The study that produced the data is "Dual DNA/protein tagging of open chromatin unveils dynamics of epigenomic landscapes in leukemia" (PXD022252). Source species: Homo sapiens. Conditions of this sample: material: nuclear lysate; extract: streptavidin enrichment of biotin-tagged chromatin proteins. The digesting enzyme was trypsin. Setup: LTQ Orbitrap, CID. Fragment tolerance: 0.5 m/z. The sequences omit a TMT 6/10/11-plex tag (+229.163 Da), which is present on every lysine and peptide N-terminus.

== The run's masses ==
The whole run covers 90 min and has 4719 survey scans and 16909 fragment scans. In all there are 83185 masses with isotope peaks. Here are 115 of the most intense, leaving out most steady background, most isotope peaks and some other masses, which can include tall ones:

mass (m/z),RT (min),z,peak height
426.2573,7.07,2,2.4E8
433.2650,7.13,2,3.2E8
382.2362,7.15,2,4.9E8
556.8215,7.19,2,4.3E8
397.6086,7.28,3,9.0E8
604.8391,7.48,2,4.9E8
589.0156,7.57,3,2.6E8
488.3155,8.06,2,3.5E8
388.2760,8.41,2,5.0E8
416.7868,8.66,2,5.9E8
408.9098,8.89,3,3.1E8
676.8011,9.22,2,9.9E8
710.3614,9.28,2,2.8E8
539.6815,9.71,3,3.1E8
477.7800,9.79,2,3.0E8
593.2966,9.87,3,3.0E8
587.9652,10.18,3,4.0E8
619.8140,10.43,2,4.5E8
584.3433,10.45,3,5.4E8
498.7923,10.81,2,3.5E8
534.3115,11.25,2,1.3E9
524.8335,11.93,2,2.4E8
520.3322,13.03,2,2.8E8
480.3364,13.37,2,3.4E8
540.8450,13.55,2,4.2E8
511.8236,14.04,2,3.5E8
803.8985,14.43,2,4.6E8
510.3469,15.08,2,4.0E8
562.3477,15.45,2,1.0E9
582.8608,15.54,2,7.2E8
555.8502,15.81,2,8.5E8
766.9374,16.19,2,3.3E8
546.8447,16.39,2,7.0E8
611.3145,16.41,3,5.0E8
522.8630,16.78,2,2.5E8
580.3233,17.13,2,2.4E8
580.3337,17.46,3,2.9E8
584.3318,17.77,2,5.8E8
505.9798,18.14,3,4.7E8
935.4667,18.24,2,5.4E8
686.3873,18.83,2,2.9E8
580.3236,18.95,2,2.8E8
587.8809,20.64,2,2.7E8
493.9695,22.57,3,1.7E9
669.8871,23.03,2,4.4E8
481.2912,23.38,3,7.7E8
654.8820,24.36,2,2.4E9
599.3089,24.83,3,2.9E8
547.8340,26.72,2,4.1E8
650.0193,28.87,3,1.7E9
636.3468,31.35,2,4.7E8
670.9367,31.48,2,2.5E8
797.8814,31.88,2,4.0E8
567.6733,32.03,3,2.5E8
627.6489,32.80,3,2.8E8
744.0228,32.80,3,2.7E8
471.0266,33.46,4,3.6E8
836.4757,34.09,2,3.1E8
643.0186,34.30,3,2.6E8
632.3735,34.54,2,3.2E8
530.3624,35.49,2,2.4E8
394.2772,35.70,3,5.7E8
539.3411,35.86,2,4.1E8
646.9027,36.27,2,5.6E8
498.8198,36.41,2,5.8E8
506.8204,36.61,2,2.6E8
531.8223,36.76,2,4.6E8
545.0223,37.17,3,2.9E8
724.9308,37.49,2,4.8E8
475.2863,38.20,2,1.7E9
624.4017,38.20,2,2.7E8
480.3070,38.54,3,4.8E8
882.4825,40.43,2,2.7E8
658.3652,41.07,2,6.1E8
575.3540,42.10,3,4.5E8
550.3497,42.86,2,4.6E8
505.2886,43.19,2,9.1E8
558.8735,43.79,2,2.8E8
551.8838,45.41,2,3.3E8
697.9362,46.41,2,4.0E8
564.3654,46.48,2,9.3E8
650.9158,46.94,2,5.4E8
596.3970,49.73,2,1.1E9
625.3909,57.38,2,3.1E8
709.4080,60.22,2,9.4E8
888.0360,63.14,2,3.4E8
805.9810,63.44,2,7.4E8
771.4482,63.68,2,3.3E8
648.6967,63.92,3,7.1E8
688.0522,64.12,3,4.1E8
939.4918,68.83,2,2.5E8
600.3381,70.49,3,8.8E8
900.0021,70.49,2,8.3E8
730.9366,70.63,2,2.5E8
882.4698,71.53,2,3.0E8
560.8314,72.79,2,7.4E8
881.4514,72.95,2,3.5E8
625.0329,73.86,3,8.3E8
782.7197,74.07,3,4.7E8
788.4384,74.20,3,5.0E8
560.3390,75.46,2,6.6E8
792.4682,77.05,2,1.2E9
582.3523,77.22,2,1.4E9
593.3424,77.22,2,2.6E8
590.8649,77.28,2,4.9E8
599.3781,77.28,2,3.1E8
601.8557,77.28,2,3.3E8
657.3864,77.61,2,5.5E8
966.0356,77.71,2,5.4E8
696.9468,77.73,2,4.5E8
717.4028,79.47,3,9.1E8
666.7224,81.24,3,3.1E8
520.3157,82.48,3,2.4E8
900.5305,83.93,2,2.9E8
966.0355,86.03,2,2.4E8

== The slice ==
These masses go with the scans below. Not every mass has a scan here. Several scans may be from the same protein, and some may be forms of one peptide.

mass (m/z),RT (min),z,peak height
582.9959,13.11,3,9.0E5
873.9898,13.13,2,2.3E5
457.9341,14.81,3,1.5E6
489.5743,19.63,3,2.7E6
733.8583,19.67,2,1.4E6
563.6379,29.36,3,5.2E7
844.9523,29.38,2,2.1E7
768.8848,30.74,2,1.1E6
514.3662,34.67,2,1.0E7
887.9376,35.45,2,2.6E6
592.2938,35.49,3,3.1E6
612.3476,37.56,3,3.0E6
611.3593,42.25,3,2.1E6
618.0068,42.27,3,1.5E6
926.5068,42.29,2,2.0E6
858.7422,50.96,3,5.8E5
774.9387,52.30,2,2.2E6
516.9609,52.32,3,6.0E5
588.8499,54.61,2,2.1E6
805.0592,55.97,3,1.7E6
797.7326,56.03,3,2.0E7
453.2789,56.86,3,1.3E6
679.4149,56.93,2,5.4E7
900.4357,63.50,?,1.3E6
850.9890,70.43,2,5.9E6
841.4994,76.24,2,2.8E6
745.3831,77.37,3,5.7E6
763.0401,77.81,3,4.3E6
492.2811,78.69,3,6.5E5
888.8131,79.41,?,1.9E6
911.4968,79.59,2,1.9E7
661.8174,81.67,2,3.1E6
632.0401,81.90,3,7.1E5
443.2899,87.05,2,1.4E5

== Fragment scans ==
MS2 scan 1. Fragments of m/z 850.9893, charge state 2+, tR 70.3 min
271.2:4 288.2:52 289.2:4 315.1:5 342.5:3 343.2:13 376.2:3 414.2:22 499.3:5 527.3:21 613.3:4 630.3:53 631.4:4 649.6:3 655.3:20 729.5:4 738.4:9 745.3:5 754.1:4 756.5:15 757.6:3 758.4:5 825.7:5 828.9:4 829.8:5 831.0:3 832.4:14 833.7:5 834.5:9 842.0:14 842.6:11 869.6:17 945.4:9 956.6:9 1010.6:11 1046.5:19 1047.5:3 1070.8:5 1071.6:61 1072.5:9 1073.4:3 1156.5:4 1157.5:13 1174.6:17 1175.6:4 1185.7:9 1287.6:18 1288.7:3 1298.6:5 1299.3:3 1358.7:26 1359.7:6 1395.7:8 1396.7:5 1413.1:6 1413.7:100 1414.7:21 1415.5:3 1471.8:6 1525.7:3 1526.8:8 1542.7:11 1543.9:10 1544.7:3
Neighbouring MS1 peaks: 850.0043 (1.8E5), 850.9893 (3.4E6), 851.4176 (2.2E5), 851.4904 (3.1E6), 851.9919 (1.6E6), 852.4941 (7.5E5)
First choice: LAIQTISDNLDLR
Reliability: 0.99
Competing matches: n/a
From: Poly(A) polymerase gamma (PAPOLG, Q9BWT3)
Peaks accounted for: y2-NH3 (271.2) | y2 (288.2) | a1 (315.1) | b1 (343.2) | b2 (414.2) | b3 (527.3) | y5-NH3 (613.3) | y5 (630.3) | y5 iso1 (631.4) | b4 (655.3) | b5-H2O (738.4) | y6 (745.3) | b5 (756.5) | b5 iso1 (757.6) | y7 (832.4) | precursor-H2O²⁺ (842.0) | b6 (869.6) | y8 (945.4) | b7 (956.6) | y9 (1046.5) | y9 iso1 (1047.5) | b8 (1071.6) | b8 iso1 (1072.5) | y10-H2O (1156.5) | y10-NH3 (1157.5) | y10 (1174.6) | y10 iso1 (1175.6) | b9 (1185.7) | y11 (1287.6) | y11 iso1 (1288.7) | b10 (1298.6) | y12 (1358.7) | y12 iso1 (1359.7) | b11-H2O (1395.7) | b11 (1413.7) | b11 iso1 (1414.7) | b12 (1526.8)

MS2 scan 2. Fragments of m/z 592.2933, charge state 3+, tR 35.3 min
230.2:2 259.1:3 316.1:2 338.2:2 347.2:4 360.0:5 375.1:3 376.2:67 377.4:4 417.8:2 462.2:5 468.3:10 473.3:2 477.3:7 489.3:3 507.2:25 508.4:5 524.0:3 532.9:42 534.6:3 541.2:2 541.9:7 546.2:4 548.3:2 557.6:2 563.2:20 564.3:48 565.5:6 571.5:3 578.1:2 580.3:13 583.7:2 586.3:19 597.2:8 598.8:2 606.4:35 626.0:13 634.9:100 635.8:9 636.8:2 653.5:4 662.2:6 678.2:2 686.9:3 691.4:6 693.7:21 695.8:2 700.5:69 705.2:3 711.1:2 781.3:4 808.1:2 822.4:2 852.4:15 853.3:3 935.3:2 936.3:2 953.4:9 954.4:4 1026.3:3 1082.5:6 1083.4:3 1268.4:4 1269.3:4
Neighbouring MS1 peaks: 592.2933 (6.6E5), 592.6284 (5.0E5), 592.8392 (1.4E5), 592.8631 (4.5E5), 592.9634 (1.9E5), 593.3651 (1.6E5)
First choice: WDYSATEEGMK
Reliability: 0.99
Competing matches: n/a
From: Lariat debranching enzyme (DBR1, Q9UK59)
Peaks accounted for: y4²⁺ (347.2) | y1 (376.2) | y6²⁺ (462.2) | b6-H2O²⁺ (468.3) | b6²⁺ (477.3) | y2 (507.2) | y2 iso1 (508.4) | b7-H2O²⁺ (532.9) | y3 (564.3) | precursor-H2O³⁺ (586.3) | b8²⁺ (606.4) | b9-H2O²⁺ (626.0) | b9²⁺ (634.9) | b10-H2O²⁺ (691.4) | b10²⁺ (700.5) | b4 (781.3) | y5 (822.4) | b5 (852.4) | b5 iso1 (853.3) | b6 (953.4) | b6 iso1 (954.4) | b7 (1082.5) | b7 iso1 (1083.4) | b9 (1268.4)

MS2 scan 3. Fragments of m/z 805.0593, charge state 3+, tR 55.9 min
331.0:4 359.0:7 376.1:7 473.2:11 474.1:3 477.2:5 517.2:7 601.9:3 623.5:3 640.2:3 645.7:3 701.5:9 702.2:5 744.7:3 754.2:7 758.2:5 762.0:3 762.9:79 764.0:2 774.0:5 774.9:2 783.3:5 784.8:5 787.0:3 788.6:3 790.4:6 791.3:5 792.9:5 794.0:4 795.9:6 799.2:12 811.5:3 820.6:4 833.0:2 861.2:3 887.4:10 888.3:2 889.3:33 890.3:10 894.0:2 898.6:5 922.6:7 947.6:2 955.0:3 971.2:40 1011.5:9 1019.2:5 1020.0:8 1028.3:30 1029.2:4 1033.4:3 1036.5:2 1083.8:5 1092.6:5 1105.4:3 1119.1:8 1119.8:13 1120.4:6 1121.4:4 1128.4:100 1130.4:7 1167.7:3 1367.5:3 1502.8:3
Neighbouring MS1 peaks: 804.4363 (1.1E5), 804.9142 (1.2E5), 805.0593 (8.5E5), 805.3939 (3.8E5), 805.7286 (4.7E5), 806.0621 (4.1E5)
First choice: ENPGFDFSGAEISGNYTK plus a sodium ion in place of a proton (+21.982 Da), site not determined
Reliability: 0.90
Competing matches: n/a
From: NudC domain-containing protein 2 (NUDCD2, Q8WVJ2)
Peaks accounted for: a1 (331.0) | b1 (359.0) | y1 (376.1) | b2 (473.2) | b2 iso1 (474.1) | y2 (477.2) | y3 (640.2) | y10²⁺ (645.7) | b11²⁺ (701.5) | b12²⁺ (758.2) | y12²⁺ (762.9) | precursor-H2O³⁺ (799.2) | y13²⁺ (820.6) | b15²⁺ (887.4) | b6 (889.3) | b6 iso1 (890.3) | y14²⁺ (894.0) | y15²⁺ (922.6) | y16²⁺ (971.2) | y7 (1011.5) | y17²⁺ (1028.3) | b7 (1036.5) | b8-H2O (1105.4)

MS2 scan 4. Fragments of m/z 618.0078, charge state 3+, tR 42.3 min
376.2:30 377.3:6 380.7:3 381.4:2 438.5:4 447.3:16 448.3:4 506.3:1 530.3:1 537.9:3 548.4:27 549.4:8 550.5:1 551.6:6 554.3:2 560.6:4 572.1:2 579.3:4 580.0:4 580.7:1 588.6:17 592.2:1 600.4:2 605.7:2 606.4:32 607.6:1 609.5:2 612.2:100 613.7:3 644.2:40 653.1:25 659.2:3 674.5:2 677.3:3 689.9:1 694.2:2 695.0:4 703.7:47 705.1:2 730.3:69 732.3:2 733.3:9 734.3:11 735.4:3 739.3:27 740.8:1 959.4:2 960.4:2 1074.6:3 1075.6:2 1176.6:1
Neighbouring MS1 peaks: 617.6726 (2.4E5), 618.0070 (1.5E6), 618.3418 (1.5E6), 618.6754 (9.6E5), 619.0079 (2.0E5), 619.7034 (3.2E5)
First choice: YINLPEDTETAK
Reliability: 0.99
Competing matches: n/a
From: Set1/Ash2 histone methyltransferase complex subunit ASH2 (ASH2L, Q9UBL3)
Peaks accounted for: y1 (376.2) | y1 iso1 (377.3) | y2 (447.3) | y2 iso1 (448.3) | b2 (506.3) | b7²⁺ (537.9) | y3 (548.4) | y3 iso1 (549.4) | b8-H2O²⁺ (579.3) | b8²⁺ (588.6) | precursor-H2O³⁺ (612.2) | b9²⁺ (653.1) | y4 (677.3) | b10²⁺ (703.7) | y11²⁺ (730.3) | b4 (733.3) | b11²⁺ (739.3) | b7 (1074.6) | b7 iso1 (1075.6)

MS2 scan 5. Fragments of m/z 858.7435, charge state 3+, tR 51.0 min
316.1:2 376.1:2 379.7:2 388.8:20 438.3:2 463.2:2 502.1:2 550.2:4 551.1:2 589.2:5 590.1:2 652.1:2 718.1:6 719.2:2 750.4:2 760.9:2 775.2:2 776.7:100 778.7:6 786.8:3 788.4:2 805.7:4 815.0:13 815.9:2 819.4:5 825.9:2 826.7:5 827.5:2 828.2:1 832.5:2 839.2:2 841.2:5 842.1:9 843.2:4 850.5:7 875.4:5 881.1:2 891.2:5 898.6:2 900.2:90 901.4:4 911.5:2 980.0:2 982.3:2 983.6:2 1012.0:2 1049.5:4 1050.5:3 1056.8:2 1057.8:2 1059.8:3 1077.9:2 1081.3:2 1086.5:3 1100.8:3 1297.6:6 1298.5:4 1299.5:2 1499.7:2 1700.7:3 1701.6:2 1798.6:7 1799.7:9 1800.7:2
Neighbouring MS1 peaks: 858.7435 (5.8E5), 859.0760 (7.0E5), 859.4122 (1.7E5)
First choice: MDIETN[+0.9840]DTFSDEAVPESSK
Reliability: 0.95
Competing matches: n/a
From: Nibrin (NBN, O60934)
Peaks accounted for: y1 (376.1) | y5²⁺ (388.8) | y6²⁺ (438.3) | y3 (550.2) | y3 iso1 (551.1) | b3 (589.2) | b3 iso1 (590.1) | b4 (718.1) | b4 iso1 (719.2) | y5 (776.7) | b12-H2O²⁺ (805.7) | b12²⁺ (815.0) | b5 (819.4) | b13²⁺ (850.5) | y6 (875.4) | b14²⁺ (900.2) | b7 (1049.5) | b7 iso1 (1050.5) | b9 (1297.6) | b9 iso1 (1298.5) | b14 (1798.6) | b14 iso1 (1799.7)

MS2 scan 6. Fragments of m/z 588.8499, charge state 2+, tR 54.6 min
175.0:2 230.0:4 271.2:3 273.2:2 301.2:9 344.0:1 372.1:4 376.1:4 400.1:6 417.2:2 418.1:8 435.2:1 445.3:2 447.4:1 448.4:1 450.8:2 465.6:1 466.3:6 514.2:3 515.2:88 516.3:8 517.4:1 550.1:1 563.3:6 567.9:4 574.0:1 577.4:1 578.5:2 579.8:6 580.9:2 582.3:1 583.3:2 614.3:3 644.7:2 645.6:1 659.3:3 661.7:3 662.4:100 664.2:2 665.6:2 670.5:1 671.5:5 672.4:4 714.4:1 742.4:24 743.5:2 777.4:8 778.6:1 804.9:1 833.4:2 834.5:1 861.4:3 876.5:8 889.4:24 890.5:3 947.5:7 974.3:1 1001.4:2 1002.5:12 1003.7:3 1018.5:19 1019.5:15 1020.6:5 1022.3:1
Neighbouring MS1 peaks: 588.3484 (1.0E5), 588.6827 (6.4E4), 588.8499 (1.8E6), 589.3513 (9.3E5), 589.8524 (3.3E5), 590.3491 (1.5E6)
First choice: AVDVGAFLR
Reliability: 0.99
Competing matches: n/a
From: Centromere protein T (CENPT, Q96BT3)
Peaks accounted for: y2-NH3 (271.2) | a1 (273.2) | b1 (301.2) | a2 (372.1) | b2 (400.1) | b3 (515.2) | b3 iso1 (516.3) | y5 (563.3) | precursor-H2O²⁺ (579.8) | b4 (614.3) | y6 (662.4) | b5 (671.5) | b6 (742.4) | b6 iso1 (743.5) | y7 (777.4) | y7 iso1 (778.6) | a7 (861.4) | y8 (876.5) | b7 (889.4) | b7 iso1 (890.5) | b8 (1002.5)

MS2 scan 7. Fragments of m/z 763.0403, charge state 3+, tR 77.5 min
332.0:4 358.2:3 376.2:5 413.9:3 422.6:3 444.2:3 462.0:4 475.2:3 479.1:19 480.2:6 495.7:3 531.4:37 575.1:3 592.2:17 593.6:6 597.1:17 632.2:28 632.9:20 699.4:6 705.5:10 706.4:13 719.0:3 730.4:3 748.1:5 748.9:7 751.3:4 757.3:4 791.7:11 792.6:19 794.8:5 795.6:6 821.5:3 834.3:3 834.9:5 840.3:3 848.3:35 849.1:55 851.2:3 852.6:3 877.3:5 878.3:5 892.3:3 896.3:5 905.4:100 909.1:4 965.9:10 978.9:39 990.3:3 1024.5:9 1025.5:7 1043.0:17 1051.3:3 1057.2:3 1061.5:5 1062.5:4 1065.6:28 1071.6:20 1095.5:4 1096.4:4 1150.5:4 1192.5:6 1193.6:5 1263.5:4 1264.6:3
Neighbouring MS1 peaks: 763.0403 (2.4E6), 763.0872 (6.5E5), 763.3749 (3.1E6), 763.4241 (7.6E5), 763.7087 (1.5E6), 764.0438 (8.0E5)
First choice: SVDETTQAMAFDGIIFQGQ
Reliability: 0.90
Competing matches: n/a
From: Splicing factor U2AF 65 kDa subunit (U2AF2, P26368)
Peaks accounted for: y3 (332.0) | y4 (479.1) | y4 iso1 (480.2) | b3 or b8²⁺ (531.4) | y5 (592.2) | b9²⁺ (597.1) | b10²⁺ or a4 (632.2) | y6 or b11²⁺ (705.5) | b13²⁺ (791.7) | b14²⁺ (848.3) | y8 (877.3) | b15²⁺ (905.4) | b16²⁺ (978.9) | y9 (1024.5) | y9 iso1 (1025.5) | b17²⁺ (1043.0) | b8 (1061.5) | b8 iso1 (1062.5) | y10 (1095.5) | y10 iso1 (1096.4) | b9 (1192.5) | b9 iso1 (1193.6) | b10 (1263.5) | b10 iso1 (1264.6)

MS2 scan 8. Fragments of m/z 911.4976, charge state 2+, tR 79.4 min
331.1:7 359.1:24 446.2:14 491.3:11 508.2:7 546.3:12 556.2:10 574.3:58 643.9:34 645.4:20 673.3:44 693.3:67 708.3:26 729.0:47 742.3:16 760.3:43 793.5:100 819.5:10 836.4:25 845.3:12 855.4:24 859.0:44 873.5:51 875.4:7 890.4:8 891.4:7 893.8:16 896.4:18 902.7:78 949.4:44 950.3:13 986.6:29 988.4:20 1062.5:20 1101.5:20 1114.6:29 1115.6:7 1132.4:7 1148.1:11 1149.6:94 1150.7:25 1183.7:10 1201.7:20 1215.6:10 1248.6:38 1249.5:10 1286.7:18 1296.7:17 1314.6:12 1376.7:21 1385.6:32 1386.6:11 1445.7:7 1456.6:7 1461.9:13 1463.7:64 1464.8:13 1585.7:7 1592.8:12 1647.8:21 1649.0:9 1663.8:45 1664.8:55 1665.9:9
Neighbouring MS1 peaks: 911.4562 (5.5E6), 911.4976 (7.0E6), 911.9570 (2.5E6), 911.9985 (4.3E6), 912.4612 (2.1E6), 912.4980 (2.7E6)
First choice: ESQVSILQSLFGER
Reliability: 0.99
Competing matches: n/a
From: Origin recognition complex subunit 5 (ORC5, O43913)
Peaks accounted for: a1 (331.1) | b1 (359.1) | b2 (446.2) | y4-NH3 (491.3) | y4 (508.2) | a3 (546.3) | b3-H2O (556.2) | b3 (574.3) | b4 (673.3) | y6 (708.3) | b5-H2O (742.3) | b5 (760.3) | y7 (836.4) | b6-H2O (855.4) | b6 (873.5) | precursor-H2O²⁺ (902.7) | y8 (949.4) | y8 iso1 (950.3) | b7 (986.6) | y9 (1062.5) | b8 (1114.6) | b8 iso1 (1115.6) | y10 (1149.6) | y10 iso1 (1150.7) | b9-H2O (1183.7) | b9 (1201.7) | y11 (1248.6) | y11 iso1 (1249.5) | a10 (1286.7) | b10-H2O (1296.7) | b10 (1314.6) | y12 (1376.7) | y13-H2O (1445.7) | b11 (1461.9) | y13 (1463.7) | y13 iso1 (1464.8) | b13 (1647.8) | b13 iso1 (1649.0)

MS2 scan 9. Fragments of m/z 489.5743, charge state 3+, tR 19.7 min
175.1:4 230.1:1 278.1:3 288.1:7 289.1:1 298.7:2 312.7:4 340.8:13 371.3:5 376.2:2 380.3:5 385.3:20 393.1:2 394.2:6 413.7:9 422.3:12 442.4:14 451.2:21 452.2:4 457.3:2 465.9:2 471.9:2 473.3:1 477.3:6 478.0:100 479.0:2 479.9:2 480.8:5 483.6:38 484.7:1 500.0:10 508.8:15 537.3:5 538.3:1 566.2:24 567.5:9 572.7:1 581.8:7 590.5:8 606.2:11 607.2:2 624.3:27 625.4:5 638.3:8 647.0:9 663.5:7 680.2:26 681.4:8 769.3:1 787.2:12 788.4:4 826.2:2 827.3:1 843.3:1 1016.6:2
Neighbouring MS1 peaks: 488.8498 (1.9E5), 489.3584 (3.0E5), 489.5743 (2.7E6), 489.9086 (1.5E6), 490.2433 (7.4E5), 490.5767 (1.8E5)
First choice: YSGSYNDYLR
Reliability: 0.99
Competing matches: n/a
From: RNA-binding protein 14 (RBM14, Q96PK6)
Peaks accounted for: y1 (175.1) | y2 (288.1) | y5²⁺ (340.8) | b5-H2O²⁺ (385.3) | b1 (393.1) | b5²⁺ (394.2) | y6²⁺ (422.3) | b6-H2O²⁺ (442.4) | y3 (451.2) | y7²⁺ (465.9) | precursor-H2O³⁺ (483.6) | b7²⁺ (508.8) | b3 (537.3) | b3 iso1 (538.3) | y4 (566.2) | b8²⁺ (590.5) | b4-H2O (606.2) | b4-H2O iso1 (607.2) | b4 (624.3) | b4 iso1 (625.4) | b9²⁺ (647.0) | y5 (680.2) | y5 iso1 (681.4) | b5 (787.2) | b5 iso1 (788.4) | y6 (843.3)

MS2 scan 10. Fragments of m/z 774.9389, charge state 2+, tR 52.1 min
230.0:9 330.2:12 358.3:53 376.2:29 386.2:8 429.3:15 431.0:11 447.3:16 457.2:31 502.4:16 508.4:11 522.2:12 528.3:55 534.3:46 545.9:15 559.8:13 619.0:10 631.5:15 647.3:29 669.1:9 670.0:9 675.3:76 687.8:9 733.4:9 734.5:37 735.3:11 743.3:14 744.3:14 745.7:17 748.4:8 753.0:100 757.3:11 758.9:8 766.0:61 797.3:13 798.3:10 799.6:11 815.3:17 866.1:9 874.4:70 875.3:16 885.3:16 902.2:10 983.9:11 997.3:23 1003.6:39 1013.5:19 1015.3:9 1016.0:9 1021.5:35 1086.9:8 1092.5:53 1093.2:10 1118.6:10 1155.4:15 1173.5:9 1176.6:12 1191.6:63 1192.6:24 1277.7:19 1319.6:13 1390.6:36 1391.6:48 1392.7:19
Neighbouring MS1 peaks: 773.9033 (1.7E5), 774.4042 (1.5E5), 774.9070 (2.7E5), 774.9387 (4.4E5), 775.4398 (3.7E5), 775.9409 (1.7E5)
First choice: QVAFPLQYTPR
Reliability: 0.99
Competing matches: n/a
From: Splicing factor 3B subunit 3 (SF3B3, Q15393)
Peaks accounted for: a1 (330.2) | b1 (358.3) | a2 (429.3) | b2 (457.2) | b3 (528.3) | y5-NH3 or a4 (647.3) | b4 (675.3) | precursor-H2O²⁺ (766.0) | y7 (874.4) | y7 iso1 (875.3) | b6 (885.3) | b7 (1013.5) | y8 (1021.5) | y9 (1092.5) | b8 (1176.6) | y10 (1191.6) | y10 iso1 (1192.6) | b9 (1277.7)

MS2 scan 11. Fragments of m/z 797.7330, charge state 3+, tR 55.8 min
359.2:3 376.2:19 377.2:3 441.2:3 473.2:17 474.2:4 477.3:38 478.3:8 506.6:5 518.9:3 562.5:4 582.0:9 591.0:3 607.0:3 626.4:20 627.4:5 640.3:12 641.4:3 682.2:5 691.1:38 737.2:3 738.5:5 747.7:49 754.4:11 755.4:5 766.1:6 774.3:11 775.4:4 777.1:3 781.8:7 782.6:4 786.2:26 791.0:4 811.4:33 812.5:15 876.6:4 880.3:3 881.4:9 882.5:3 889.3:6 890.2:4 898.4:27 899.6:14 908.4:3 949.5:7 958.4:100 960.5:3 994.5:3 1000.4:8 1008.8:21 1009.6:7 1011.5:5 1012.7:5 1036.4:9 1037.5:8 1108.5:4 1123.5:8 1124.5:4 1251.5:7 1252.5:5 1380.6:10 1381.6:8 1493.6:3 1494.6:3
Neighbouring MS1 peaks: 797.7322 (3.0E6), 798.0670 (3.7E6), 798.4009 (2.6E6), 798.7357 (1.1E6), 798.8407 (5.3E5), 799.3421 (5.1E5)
Against scan 3, the neutral mass is about 21.98 Da lighter. Shared peaks include scan 3's b2, b6, b7, y1, y2, y3 and y7. Moved by the same mass, divided by the ion's charge: scan 3's b12²⁺ to 747.7, b15²⁺ to 876.6.
First choice: ENPGFDFSGAEISGNYTK
Reliability: 0.99
Competing matches: n/a
From: NudC domain-containing protein 2 (NUDCD2, Q8WVJ2)
Peaks accounted for: y1 (376.2) | y1 iso1 (377.2) | b2 (473.2) | b2 iso1 (474.2) | y2 (477.3) | y2 iso1 (478.3) | b9-H2O²⁺ (582.0) | b10²⁺ (626.4) | y3 (640.3) | y3 iso1 (641.4) | b11²⁺ (691.1) | b12²⁺ (747.7) | y4 (754.4) | y4 iso1 (755.4) | b5 (774.3) | b5 iso1 (775.4) | b13-H2O²⁺ (781.8) | y5 (811.4) | y5 iso1 (812.5) | b15²⁺ (876.6) | y6-H2O (880.3) | y6-NH3 (881.4) | y6-NH3 iso1 (882.5) | b6 (889.3) | b6 iso1 (890.2) | y6 (898.4) | y6 iso1 (899.6) | b16²⁺ (958.4) | y7-NH3 (994.5) | b17²⁺ or y17-NH3²⁺ (1008.8) | y7 (1011.5) | b7 (1036.4) | b10 (1251.5) | b10 iso1 (1252.5) | b11 (1380.6) | b11 iso1 (1381.6) | b12 (1493.6) | b12 iso1 (1494.6)

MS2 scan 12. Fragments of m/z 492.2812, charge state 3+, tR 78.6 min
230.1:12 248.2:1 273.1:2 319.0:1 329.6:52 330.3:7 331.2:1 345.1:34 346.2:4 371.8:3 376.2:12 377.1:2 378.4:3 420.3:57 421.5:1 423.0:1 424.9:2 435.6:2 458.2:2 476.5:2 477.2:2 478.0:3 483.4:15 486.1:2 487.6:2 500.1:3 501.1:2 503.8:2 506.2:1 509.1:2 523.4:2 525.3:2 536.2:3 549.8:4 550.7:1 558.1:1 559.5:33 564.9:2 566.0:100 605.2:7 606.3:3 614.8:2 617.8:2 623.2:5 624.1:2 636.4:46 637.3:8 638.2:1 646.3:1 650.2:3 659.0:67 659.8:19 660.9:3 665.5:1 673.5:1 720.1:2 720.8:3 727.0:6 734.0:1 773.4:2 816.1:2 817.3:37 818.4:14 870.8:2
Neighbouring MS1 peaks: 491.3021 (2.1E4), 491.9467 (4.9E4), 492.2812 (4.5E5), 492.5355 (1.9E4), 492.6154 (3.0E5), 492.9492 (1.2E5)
First choice: DIFPDLFK plus a sodium ion in place of a proton (+21.982 Da), site not determined
Reliability: 0.90
Competing matches: n/a
From: Non-structural maintenance of chromosomes element 3 homolog (NSMCE3, Q96MG7)
Peaks accounted for: b1 (345.1) | y1 (376.2) | y1 iso1 (377.1) | b5²⁺ (420.3) | b2 (458.2) | y2 (523.4) | y7²⁺ (566.0) | b3 (605.2) | b3 iso1 (606.3) | y3 (636.4) | y3 iso1 (637.3)

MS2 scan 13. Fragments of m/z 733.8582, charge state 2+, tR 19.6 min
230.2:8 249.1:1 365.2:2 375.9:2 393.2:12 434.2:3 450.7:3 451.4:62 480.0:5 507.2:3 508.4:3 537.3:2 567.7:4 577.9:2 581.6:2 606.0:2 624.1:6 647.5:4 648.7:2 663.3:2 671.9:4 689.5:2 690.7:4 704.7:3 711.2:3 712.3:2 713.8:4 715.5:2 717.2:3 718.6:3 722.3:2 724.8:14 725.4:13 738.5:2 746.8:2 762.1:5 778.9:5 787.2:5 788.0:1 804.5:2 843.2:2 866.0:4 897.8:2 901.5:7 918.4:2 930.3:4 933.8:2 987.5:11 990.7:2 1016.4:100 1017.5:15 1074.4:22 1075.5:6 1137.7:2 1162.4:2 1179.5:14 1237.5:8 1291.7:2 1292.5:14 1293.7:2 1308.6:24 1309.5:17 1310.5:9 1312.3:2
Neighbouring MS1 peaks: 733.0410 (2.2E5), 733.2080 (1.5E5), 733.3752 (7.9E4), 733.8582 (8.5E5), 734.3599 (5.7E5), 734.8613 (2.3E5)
Same neutral mass as scan 9, at another charge and at about the same time. The peaks in common include scan 9's b1, b3, b4, b5 and y3.
First choice: YSGSYNDYLR
Reliability: 0.99
Competing matches: n/a
From: RNA-binding protein 14 (RBM14, Q96PK6)
Peaks accounted for: a1 (365.2) | b1 (393.2) | y3-NH3 (434.2) | y3 (451.4) | b3 (537.3) | b4 (624.1) | precursor-H2O²⁺ (724.8) | b5 (787.2) | b6 (901.5) | y7 (930.3) | y8 (987.5) | b7 (1016.4) | b7 iso1 (1017.5) | y9 (1074.4) | y9 iso1 (1075.5) | b8-NH3 (1162.4) | b8 (1179.5) | b9 (1292.5) | b9 iso1 (1293.7)

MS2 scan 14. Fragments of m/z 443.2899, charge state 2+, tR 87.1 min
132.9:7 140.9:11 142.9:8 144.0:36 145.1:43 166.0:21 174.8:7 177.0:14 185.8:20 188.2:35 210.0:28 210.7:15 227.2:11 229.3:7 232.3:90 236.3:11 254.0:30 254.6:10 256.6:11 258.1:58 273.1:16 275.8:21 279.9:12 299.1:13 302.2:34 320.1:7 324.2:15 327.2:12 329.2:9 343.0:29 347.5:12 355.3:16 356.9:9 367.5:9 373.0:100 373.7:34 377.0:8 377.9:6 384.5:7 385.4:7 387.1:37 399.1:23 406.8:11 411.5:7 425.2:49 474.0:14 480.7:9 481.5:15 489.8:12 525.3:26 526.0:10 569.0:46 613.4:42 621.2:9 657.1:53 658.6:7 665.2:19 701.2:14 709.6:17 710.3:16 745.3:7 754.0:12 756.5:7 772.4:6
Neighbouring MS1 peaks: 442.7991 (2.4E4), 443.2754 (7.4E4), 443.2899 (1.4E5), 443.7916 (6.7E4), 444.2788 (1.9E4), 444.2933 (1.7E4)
First choice: unknown

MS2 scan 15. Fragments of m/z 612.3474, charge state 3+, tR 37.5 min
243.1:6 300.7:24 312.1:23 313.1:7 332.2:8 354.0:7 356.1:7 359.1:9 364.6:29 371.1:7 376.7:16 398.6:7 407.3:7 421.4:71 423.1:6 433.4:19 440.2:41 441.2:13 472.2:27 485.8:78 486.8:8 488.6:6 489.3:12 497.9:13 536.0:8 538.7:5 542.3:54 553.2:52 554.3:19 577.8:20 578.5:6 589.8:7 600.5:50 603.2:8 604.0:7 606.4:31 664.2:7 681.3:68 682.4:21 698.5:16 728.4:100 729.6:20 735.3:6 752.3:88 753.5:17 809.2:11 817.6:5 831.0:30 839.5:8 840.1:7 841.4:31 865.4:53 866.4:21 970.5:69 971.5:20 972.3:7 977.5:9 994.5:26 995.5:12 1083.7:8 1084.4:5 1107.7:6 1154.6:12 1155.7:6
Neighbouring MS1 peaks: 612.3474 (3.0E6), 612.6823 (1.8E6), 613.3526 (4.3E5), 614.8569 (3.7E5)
First choice: ELQQLELAQIQHR
Reliability: 0.99
Competing matches: n/a
From: Transcription initiation factor TFIID subunit 4B (TAF4B, Q92750)
Peaks accounted for: b3²⁺ (300.7) | y2 (312.1) | b1 (359.1) | y6²⁺ (376.7) | b5²⁺ (421.4) | y3-NH3 (423.1) | y7²⁺ (433.4) | y3 (440.2) | y3 iso1 (441.2) | b2 (472.2) | b6²⁺ (485.8) | y8²⁺ (497.9) | b7²⁺ (542.3) | y4 (553.2) | b8²⁺ (577.8) | precursor-H2O³⁺ (606.4) | y5 (681.3) | b10²⁺ (698.5) | b4 (728.4) | y6-NH3 (735.3) | y6 (752.3) | y6 iso1 (753.5) | b12²⁺ (831.0) | b5 (841.4) | y7 (865.4) | y7 iso1 (866.4) | b6 (970.5) | b6 iso1 (971.5) | y8 (994.5) | y8 iso1 (995.5) | b7 (1083.7) | y9 (1107.7) | b8 (1154.6) | b8 iso1 (1155.7)

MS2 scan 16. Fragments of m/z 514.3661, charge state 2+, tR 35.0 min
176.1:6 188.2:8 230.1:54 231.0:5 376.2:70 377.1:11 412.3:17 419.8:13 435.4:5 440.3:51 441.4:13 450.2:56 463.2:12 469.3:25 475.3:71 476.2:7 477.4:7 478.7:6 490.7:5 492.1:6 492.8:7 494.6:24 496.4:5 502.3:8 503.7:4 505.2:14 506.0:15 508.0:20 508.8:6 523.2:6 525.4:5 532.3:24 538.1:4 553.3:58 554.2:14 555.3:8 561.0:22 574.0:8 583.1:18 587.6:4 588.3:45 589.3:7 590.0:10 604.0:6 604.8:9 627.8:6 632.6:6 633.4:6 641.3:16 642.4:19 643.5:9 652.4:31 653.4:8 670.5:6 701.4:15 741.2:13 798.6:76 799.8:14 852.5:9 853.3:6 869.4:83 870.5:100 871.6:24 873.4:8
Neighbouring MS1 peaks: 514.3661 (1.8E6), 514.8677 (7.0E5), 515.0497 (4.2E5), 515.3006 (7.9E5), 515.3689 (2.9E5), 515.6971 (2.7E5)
First choice: no peptide assigned

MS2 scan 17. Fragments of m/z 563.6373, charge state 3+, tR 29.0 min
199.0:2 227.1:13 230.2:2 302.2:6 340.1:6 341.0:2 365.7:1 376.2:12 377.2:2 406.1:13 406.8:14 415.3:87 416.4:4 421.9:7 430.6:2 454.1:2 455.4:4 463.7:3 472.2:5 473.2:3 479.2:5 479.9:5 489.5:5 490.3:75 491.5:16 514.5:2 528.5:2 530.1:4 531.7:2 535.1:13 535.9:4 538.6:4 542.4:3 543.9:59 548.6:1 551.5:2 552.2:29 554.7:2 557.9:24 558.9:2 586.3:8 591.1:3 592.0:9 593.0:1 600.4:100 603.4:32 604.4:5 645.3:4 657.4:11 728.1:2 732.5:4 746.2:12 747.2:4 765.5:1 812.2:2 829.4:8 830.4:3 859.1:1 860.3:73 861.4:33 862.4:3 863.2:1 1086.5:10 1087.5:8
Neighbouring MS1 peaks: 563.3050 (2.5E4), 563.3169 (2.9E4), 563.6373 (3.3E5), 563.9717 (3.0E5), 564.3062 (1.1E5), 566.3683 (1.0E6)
First choice: NDWTNPEINK
Reliability: 0.99
Competing matches: n/a
From: ER membrane protein complex subunit 8 (EMC8, O43402)
Peaks accounted for: y3²⁺ (302.2) | y1 (376.2) | y1 iso1 (377.2) | y5-H2O²⁺ (406.1) | y5²⁺ (415.3) | b6²⁺ (479.2) | y2 (490.3) | y2 iso1 (491.5) | b7²⁺ (543.9) | precursor-H2O³⁺ (557.9) | y3-NH3 (586.3) | b8²⁺ (600.4) | y3 (603.4) | y3 iso1 (604.4) | b3 (645.3) | b9²⁺ (657.4) | y4 (732.5) | b4 (746.2) | b4 iso1 (747.2) | y5 (829.4) | y5 iso1 (830.4) | b5 (860.3) | b5 iso1 (861.4) | b7 (1086.5) | b7 iso1 (1087.5)

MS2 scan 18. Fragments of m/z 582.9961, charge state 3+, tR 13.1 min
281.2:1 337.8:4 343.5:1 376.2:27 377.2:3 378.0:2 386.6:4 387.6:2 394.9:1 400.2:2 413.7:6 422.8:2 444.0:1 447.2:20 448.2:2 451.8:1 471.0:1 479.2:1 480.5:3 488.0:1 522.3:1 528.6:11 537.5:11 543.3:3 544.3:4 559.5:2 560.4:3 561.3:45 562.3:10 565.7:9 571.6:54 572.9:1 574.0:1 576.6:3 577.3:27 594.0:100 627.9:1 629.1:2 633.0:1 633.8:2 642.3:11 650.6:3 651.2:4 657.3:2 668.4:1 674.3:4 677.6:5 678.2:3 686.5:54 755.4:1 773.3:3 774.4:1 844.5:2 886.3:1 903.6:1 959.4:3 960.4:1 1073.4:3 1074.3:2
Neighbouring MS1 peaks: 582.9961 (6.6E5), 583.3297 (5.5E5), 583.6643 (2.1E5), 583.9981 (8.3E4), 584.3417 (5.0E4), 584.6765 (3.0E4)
First choice: AVQTGSADNLNAK
Reliability: 0.99
Competing matches: n/a
From: Protein LSM14 homolog B (LSM14B, Q9BX40)
Peaks accounted for: y4²⁺ (337.8) | y1 (376.2) | y1 iso1 (377.2) | b2 (400.2) | b7-H2O²⁺ (413.7) | y2 (447.2) | y2 iso1 (448.2) | b9-H2O²⁺ or b9-NH3²⁺ (528.6) | b9²⁺ (537.5) | y3-H2O (543.3) | y3-NH3 (544.3) | y3 (561.3) | y3 iso1 (562.3) | precursor-H2O³⁺ (577.3) | b10²⁺ (594.0) | b12²⁺ (686.5) | b6 (773.3) | b6 iso1 (774.4) | b8 (959.4) | b8 iso1 (960.4) | b9 (1073.4) | b9 iso1 (1074.3)

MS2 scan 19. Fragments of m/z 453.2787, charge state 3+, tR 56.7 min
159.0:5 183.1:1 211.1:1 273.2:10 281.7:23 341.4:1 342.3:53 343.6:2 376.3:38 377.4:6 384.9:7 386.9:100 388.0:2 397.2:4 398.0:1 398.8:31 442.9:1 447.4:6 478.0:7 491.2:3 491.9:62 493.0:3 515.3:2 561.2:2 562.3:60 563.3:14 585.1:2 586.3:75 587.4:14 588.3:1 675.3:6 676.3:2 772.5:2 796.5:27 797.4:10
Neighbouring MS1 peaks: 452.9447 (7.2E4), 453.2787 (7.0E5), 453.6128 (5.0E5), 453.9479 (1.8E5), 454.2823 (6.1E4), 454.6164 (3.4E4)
First choice: GDLAPLWK
Reliability: 0.99
Competing matches: n/a
From: Regulator of nonsense transcripts 1 (UPF1, Q92900)
Peaks accounted for: imm W (159.0) | y2²⁺ (281.7) | b5²⁺ (342.3) | y1 (376.3) | y1 iso1 (377.4) | y4²⁺ (386.9) | b6²⁺ (398.8) | precursor-H2O³⁺ (447.4) | b7²⁺ (491.9) | b3 (515.3) | y2 (562.3) | y2 iso1 (563.3) | b4 (586.3) | b4 iso1 (587.4) | y3 (675.3) | y3 iso1 (676.3) | y4 (772.5) | b6 (796.5) | b6 iso1 (797.4)

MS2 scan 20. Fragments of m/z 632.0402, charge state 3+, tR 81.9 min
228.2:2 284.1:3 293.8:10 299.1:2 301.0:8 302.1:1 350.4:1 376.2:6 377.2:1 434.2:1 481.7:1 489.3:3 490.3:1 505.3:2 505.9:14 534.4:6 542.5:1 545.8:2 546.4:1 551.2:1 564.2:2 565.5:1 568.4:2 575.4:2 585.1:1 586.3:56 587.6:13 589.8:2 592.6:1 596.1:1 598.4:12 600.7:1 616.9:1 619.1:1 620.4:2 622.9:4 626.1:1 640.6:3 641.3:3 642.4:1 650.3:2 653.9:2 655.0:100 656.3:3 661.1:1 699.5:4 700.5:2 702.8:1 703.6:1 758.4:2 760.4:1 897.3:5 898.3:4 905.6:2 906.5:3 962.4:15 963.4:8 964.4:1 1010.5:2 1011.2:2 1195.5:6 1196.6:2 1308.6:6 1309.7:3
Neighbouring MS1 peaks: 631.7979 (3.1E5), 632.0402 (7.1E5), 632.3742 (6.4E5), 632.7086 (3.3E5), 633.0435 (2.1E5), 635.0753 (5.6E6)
First choice: LDEFYIGQIPLK
Reliability: 0.99
Competing matches: n/a
From: Histone-lysine N-methyltransferase SETD1A (SETD1A, O15047)
Peaks accounted for: y3²⁺ (293.8) | y1 (376.2) | y1 iso1 (377.2) | y2 (489.3) | b6²⁺ (505.9) | b7²⁺ (534.4) | y3 (586.3) | b8²⁺ (598.4) | b9²⁺ (655.0) | y4 (699.5) | y4 iso1 (700.5) | b5 (897.3) | b5 iso1 (898.3) | b6 (1010.5) | b8 (1195.5) | b8 iso1 (1196.6) | b9 (1308.6) | b9 iso1 (1309.7)

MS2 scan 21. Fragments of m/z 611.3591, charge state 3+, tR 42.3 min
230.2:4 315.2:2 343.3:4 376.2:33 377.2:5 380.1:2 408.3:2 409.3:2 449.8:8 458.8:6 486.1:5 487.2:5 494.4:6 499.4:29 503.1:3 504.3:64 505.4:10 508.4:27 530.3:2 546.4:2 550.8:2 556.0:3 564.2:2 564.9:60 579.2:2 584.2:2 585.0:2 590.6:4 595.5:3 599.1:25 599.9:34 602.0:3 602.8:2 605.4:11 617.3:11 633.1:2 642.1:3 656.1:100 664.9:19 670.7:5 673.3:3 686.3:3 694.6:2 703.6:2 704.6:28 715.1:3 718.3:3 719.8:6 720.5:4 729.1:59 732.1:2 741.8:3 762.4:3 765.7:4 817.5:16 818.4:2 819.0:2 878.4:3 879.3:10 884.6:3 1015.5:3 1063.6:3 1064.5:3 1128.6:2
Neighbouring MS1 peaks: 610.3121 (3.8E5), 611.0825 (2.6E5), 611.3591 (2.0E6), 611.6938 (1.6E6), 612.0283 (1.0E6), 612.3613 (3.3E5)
First choice: YHVGETVLSLQK
Reliability: 0.99
Competing matches: n/a
From: Splicing factor 3B subunit 3 (SF3B3, Q15393)
Peaks accounted for: b3²⁺ (315.2) | y1 (376.2) | y1 iso1 (377.2) | y5²⁺ (409.3) | b6-H2O²⁺ or y6-H2O²⁺ (449.8) | b7-H2O²⁺ (499.4) | y2 (504.3) | y2 iso1 (505.4) | b7²⁺ (508.4) | b2 (530.3) | b8²⁺ (564.9) | b9-H2O²⁺ (599.1) | precursor-H2O³⁺ (605.4) | y3 (617.3) | b10-H2O²⁺ (656.1) | b10²⁺ (664.9) | b4 (686.3) | y4 (704.6) | b11²⁺ (729.1) | y5 (817.5) | y5 iso1 (818.4) | b7 (1015.5) | b8 (1128.6)

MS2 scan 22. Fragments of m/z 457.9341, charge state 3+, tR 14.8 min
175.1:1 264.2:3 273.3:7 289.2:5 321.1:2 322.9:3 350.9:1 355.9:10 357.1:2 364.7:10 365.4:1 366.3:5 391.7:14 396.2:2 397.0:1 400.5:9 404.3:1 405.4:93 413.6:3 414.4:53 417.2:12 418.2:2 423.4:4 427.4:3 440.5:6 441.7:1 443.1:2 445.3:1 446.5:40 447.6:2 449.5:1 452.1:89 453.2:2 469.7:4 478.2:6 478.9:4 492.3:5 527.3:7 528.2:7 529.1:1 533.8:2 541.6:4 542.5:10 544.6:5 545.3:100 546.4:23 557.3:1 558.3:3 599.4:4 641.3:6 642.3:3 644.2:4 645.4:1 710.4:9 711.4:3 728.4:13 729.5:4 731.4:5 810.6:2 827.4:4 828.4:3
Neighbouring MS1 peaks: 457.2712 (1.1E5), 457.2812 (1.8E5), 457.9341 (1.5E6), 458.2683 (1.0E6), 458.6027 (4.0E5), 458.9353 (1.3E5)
First choice: ALINSVQQNR
Reliability: 0.99
Competing matches: n/a
From: Non-structural maintenance of chromosomes element 4 homolog A (NSMCE4A, Q9NXX6)
Peaks accounted for: y2 (289.2) | y5²⁺ (322.9) | b5-H2O²⁺ (355.9) | b5²⁺ (364.7) | y6²⁺ (366.3) | b6-H2O²⁺ (405.4) | b6²⁺ or b2 (414.4) | y3 (417.2) | y3 iso1 (418.2) | y7²⁺ (423.4) | precursor-H2O³⁺ (452.1) | b8²⁺ (542.5) | y4 (545.3) | y4 iso1 (546.4) | b9²⁺ (599.4) | b4 (641.3) | b4 iso1 (642.3) | y5 (644.2) | y5 iso1 (645.4) | b5-H2O (710.4) | b5 (728.4) | b5 iso1 (729.5) | y6 (731.4)

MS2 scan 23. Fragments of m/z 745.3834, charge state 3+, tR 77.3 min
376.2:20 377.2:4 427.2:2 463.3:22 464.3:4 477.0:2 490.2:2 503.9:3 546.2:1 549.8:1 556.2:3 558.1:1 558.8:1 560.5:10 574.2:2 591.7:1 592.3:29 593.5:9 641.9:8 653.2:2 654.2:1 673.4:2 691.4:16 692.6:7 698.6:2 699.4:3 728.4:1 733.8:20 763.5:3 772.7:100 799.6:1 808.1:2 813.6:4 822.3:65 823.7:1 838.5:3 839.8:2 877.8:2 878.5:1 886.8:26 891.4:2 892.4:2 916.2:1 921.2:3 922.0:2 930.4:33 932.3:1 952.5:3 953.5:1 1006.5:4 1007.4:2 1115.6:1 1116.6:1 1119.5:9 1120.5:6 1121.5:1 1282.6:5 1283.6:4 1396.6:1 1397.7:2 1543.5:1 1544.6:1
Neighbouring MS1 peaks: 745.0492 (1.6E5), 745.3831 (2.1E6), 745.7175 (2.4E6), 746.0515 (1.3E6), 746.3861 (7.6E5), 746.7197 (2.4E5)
First choice: EQEFQDIYNFVESK
Reliability: 0.99
Competing matches: n/a
From: Origin recognition complex subunit 1 (ORC1, Q13415)
Peaks accounted for: y1 (376.2) | y1 iso1 (377.2) | y2 (463.3) | y2 iso1 (464.3) | b7²⁺ (560.5) | y3-H2O (574.2) | y3 (592.3) | y3 iso1 (593.5) | b8²⁺ (641.9) | y4 (691.4) | y4 iso1 (692.6) | b10²⁺ (772.7) | b11²⁺ (822.3) | y5 (838.5) | b12²⁺ (886.8) | b13²⁺ (930.4) | y6 (952.5) | y6 iso1 (953.5) | b6 (1006.5) | b6 iso1 (1007.4) | b7 (1119.5) | b7 iso1 (1120.5) | b8 (1282.6) | b8 iso1 (1283.6) | b9 (1396.6)

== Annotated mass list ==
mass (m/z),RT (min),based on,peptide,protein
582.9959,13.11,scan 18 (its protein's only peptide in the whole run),AVQTGSADNLNAK,LSM14B (rests on one peptide)
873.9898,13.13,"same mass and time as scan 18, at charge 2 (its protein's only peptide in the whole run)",AVQTGSADNLNAK,LSM14B (rests on one peptide)
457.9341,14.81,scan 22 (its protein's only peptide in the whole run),ALINSVQQNR,NSMCE4A (rests on one peptide)
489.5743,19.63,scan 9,YSGSYNDYLR,RBM14
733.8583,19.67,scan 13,YSGSYNDYLR,RBM14
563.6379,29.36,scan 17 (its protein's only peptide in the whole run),NDWTNPEINK,EMC8 (rests on one peptide)
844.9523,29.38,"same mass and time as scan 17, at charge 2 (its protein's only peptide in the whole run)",NDWTNPEINK,EMC8 (rests on one peptide)
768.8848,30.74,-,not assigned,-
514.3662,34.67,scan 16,not assigned,-
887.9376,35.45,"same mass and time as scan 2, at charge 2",WDYSATEEGMK,DBR1
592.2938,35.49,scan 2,WDYSATEEGMK,DBR1
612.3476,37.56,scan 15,ELQQLELAQIQHR,TAF4B
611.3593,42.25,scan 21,YHVGETVLSLQK,SF3B3
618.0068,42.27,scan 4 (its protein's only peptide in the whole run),YINLPEDTETAK,ASH2L (rests on one peptide)
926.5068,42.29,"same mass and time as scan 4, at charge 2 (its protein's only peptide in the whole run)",YINLPEDTETAK,ASH2L (rests on one peptide)
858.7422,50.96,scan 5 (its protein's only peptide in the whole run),MDIETN[+0.9840]DTFSDEAVPESSK,NBN (rests on one peptide)
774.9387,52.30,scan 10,QVAFPLQYTPR,SF3B3
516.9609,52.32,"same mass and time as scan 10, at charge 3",QVAFPLQYTPR,SF3B3
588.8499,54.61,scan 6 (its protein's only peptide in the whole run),AVDVGAFLR,CENPT (rests on one peptide)
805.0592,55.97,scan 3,ENPGFDFSGAEISGNYTK + a sodium ion in place of a proton (+21.982 Da) (site open),NUDCD2
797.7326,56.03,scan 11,ENPGFDFSGAEISGNYTK,NUDCD2
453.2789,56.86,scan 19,GDLAPLWK,UPF1
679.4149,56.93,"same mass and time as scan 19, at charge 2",GDLAPLWK,UPF1
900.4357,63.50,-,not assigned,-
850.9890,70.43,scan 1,LAIQTISDNLDLR,PAPOLG
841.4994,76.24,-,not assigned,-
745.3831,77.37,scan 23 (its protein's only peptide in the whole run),EQEFQDIYNFVESK,ORC1 (rests on one peptide)
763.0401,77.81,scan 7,SVDETTQAMAFDGIIFQGQ,U2AF2
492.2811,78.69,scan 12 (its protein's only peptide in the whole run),"DIFPDLFK, carrying a sodium ion in place of a proton (+21.982 Da) at an undetermined site",NSMCE3 (rests on one peptide)
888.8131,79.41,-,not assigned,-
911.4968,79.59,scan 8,ESQVSILQSLFGER,ORC5
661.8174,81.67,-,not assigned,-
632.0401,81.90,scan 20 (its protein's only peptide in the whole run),LDEFYIGQIPLK,SETD1A (rests on one peptide)
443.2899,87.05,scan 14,not assigned,-

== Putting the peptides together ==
- Scans 10 and 21: 2 peptides of Splicing factor 3B subunit 3 (SF3B3, Q15393). These scans cover residues 776-786 and 1095-1106 of its 1217 residues.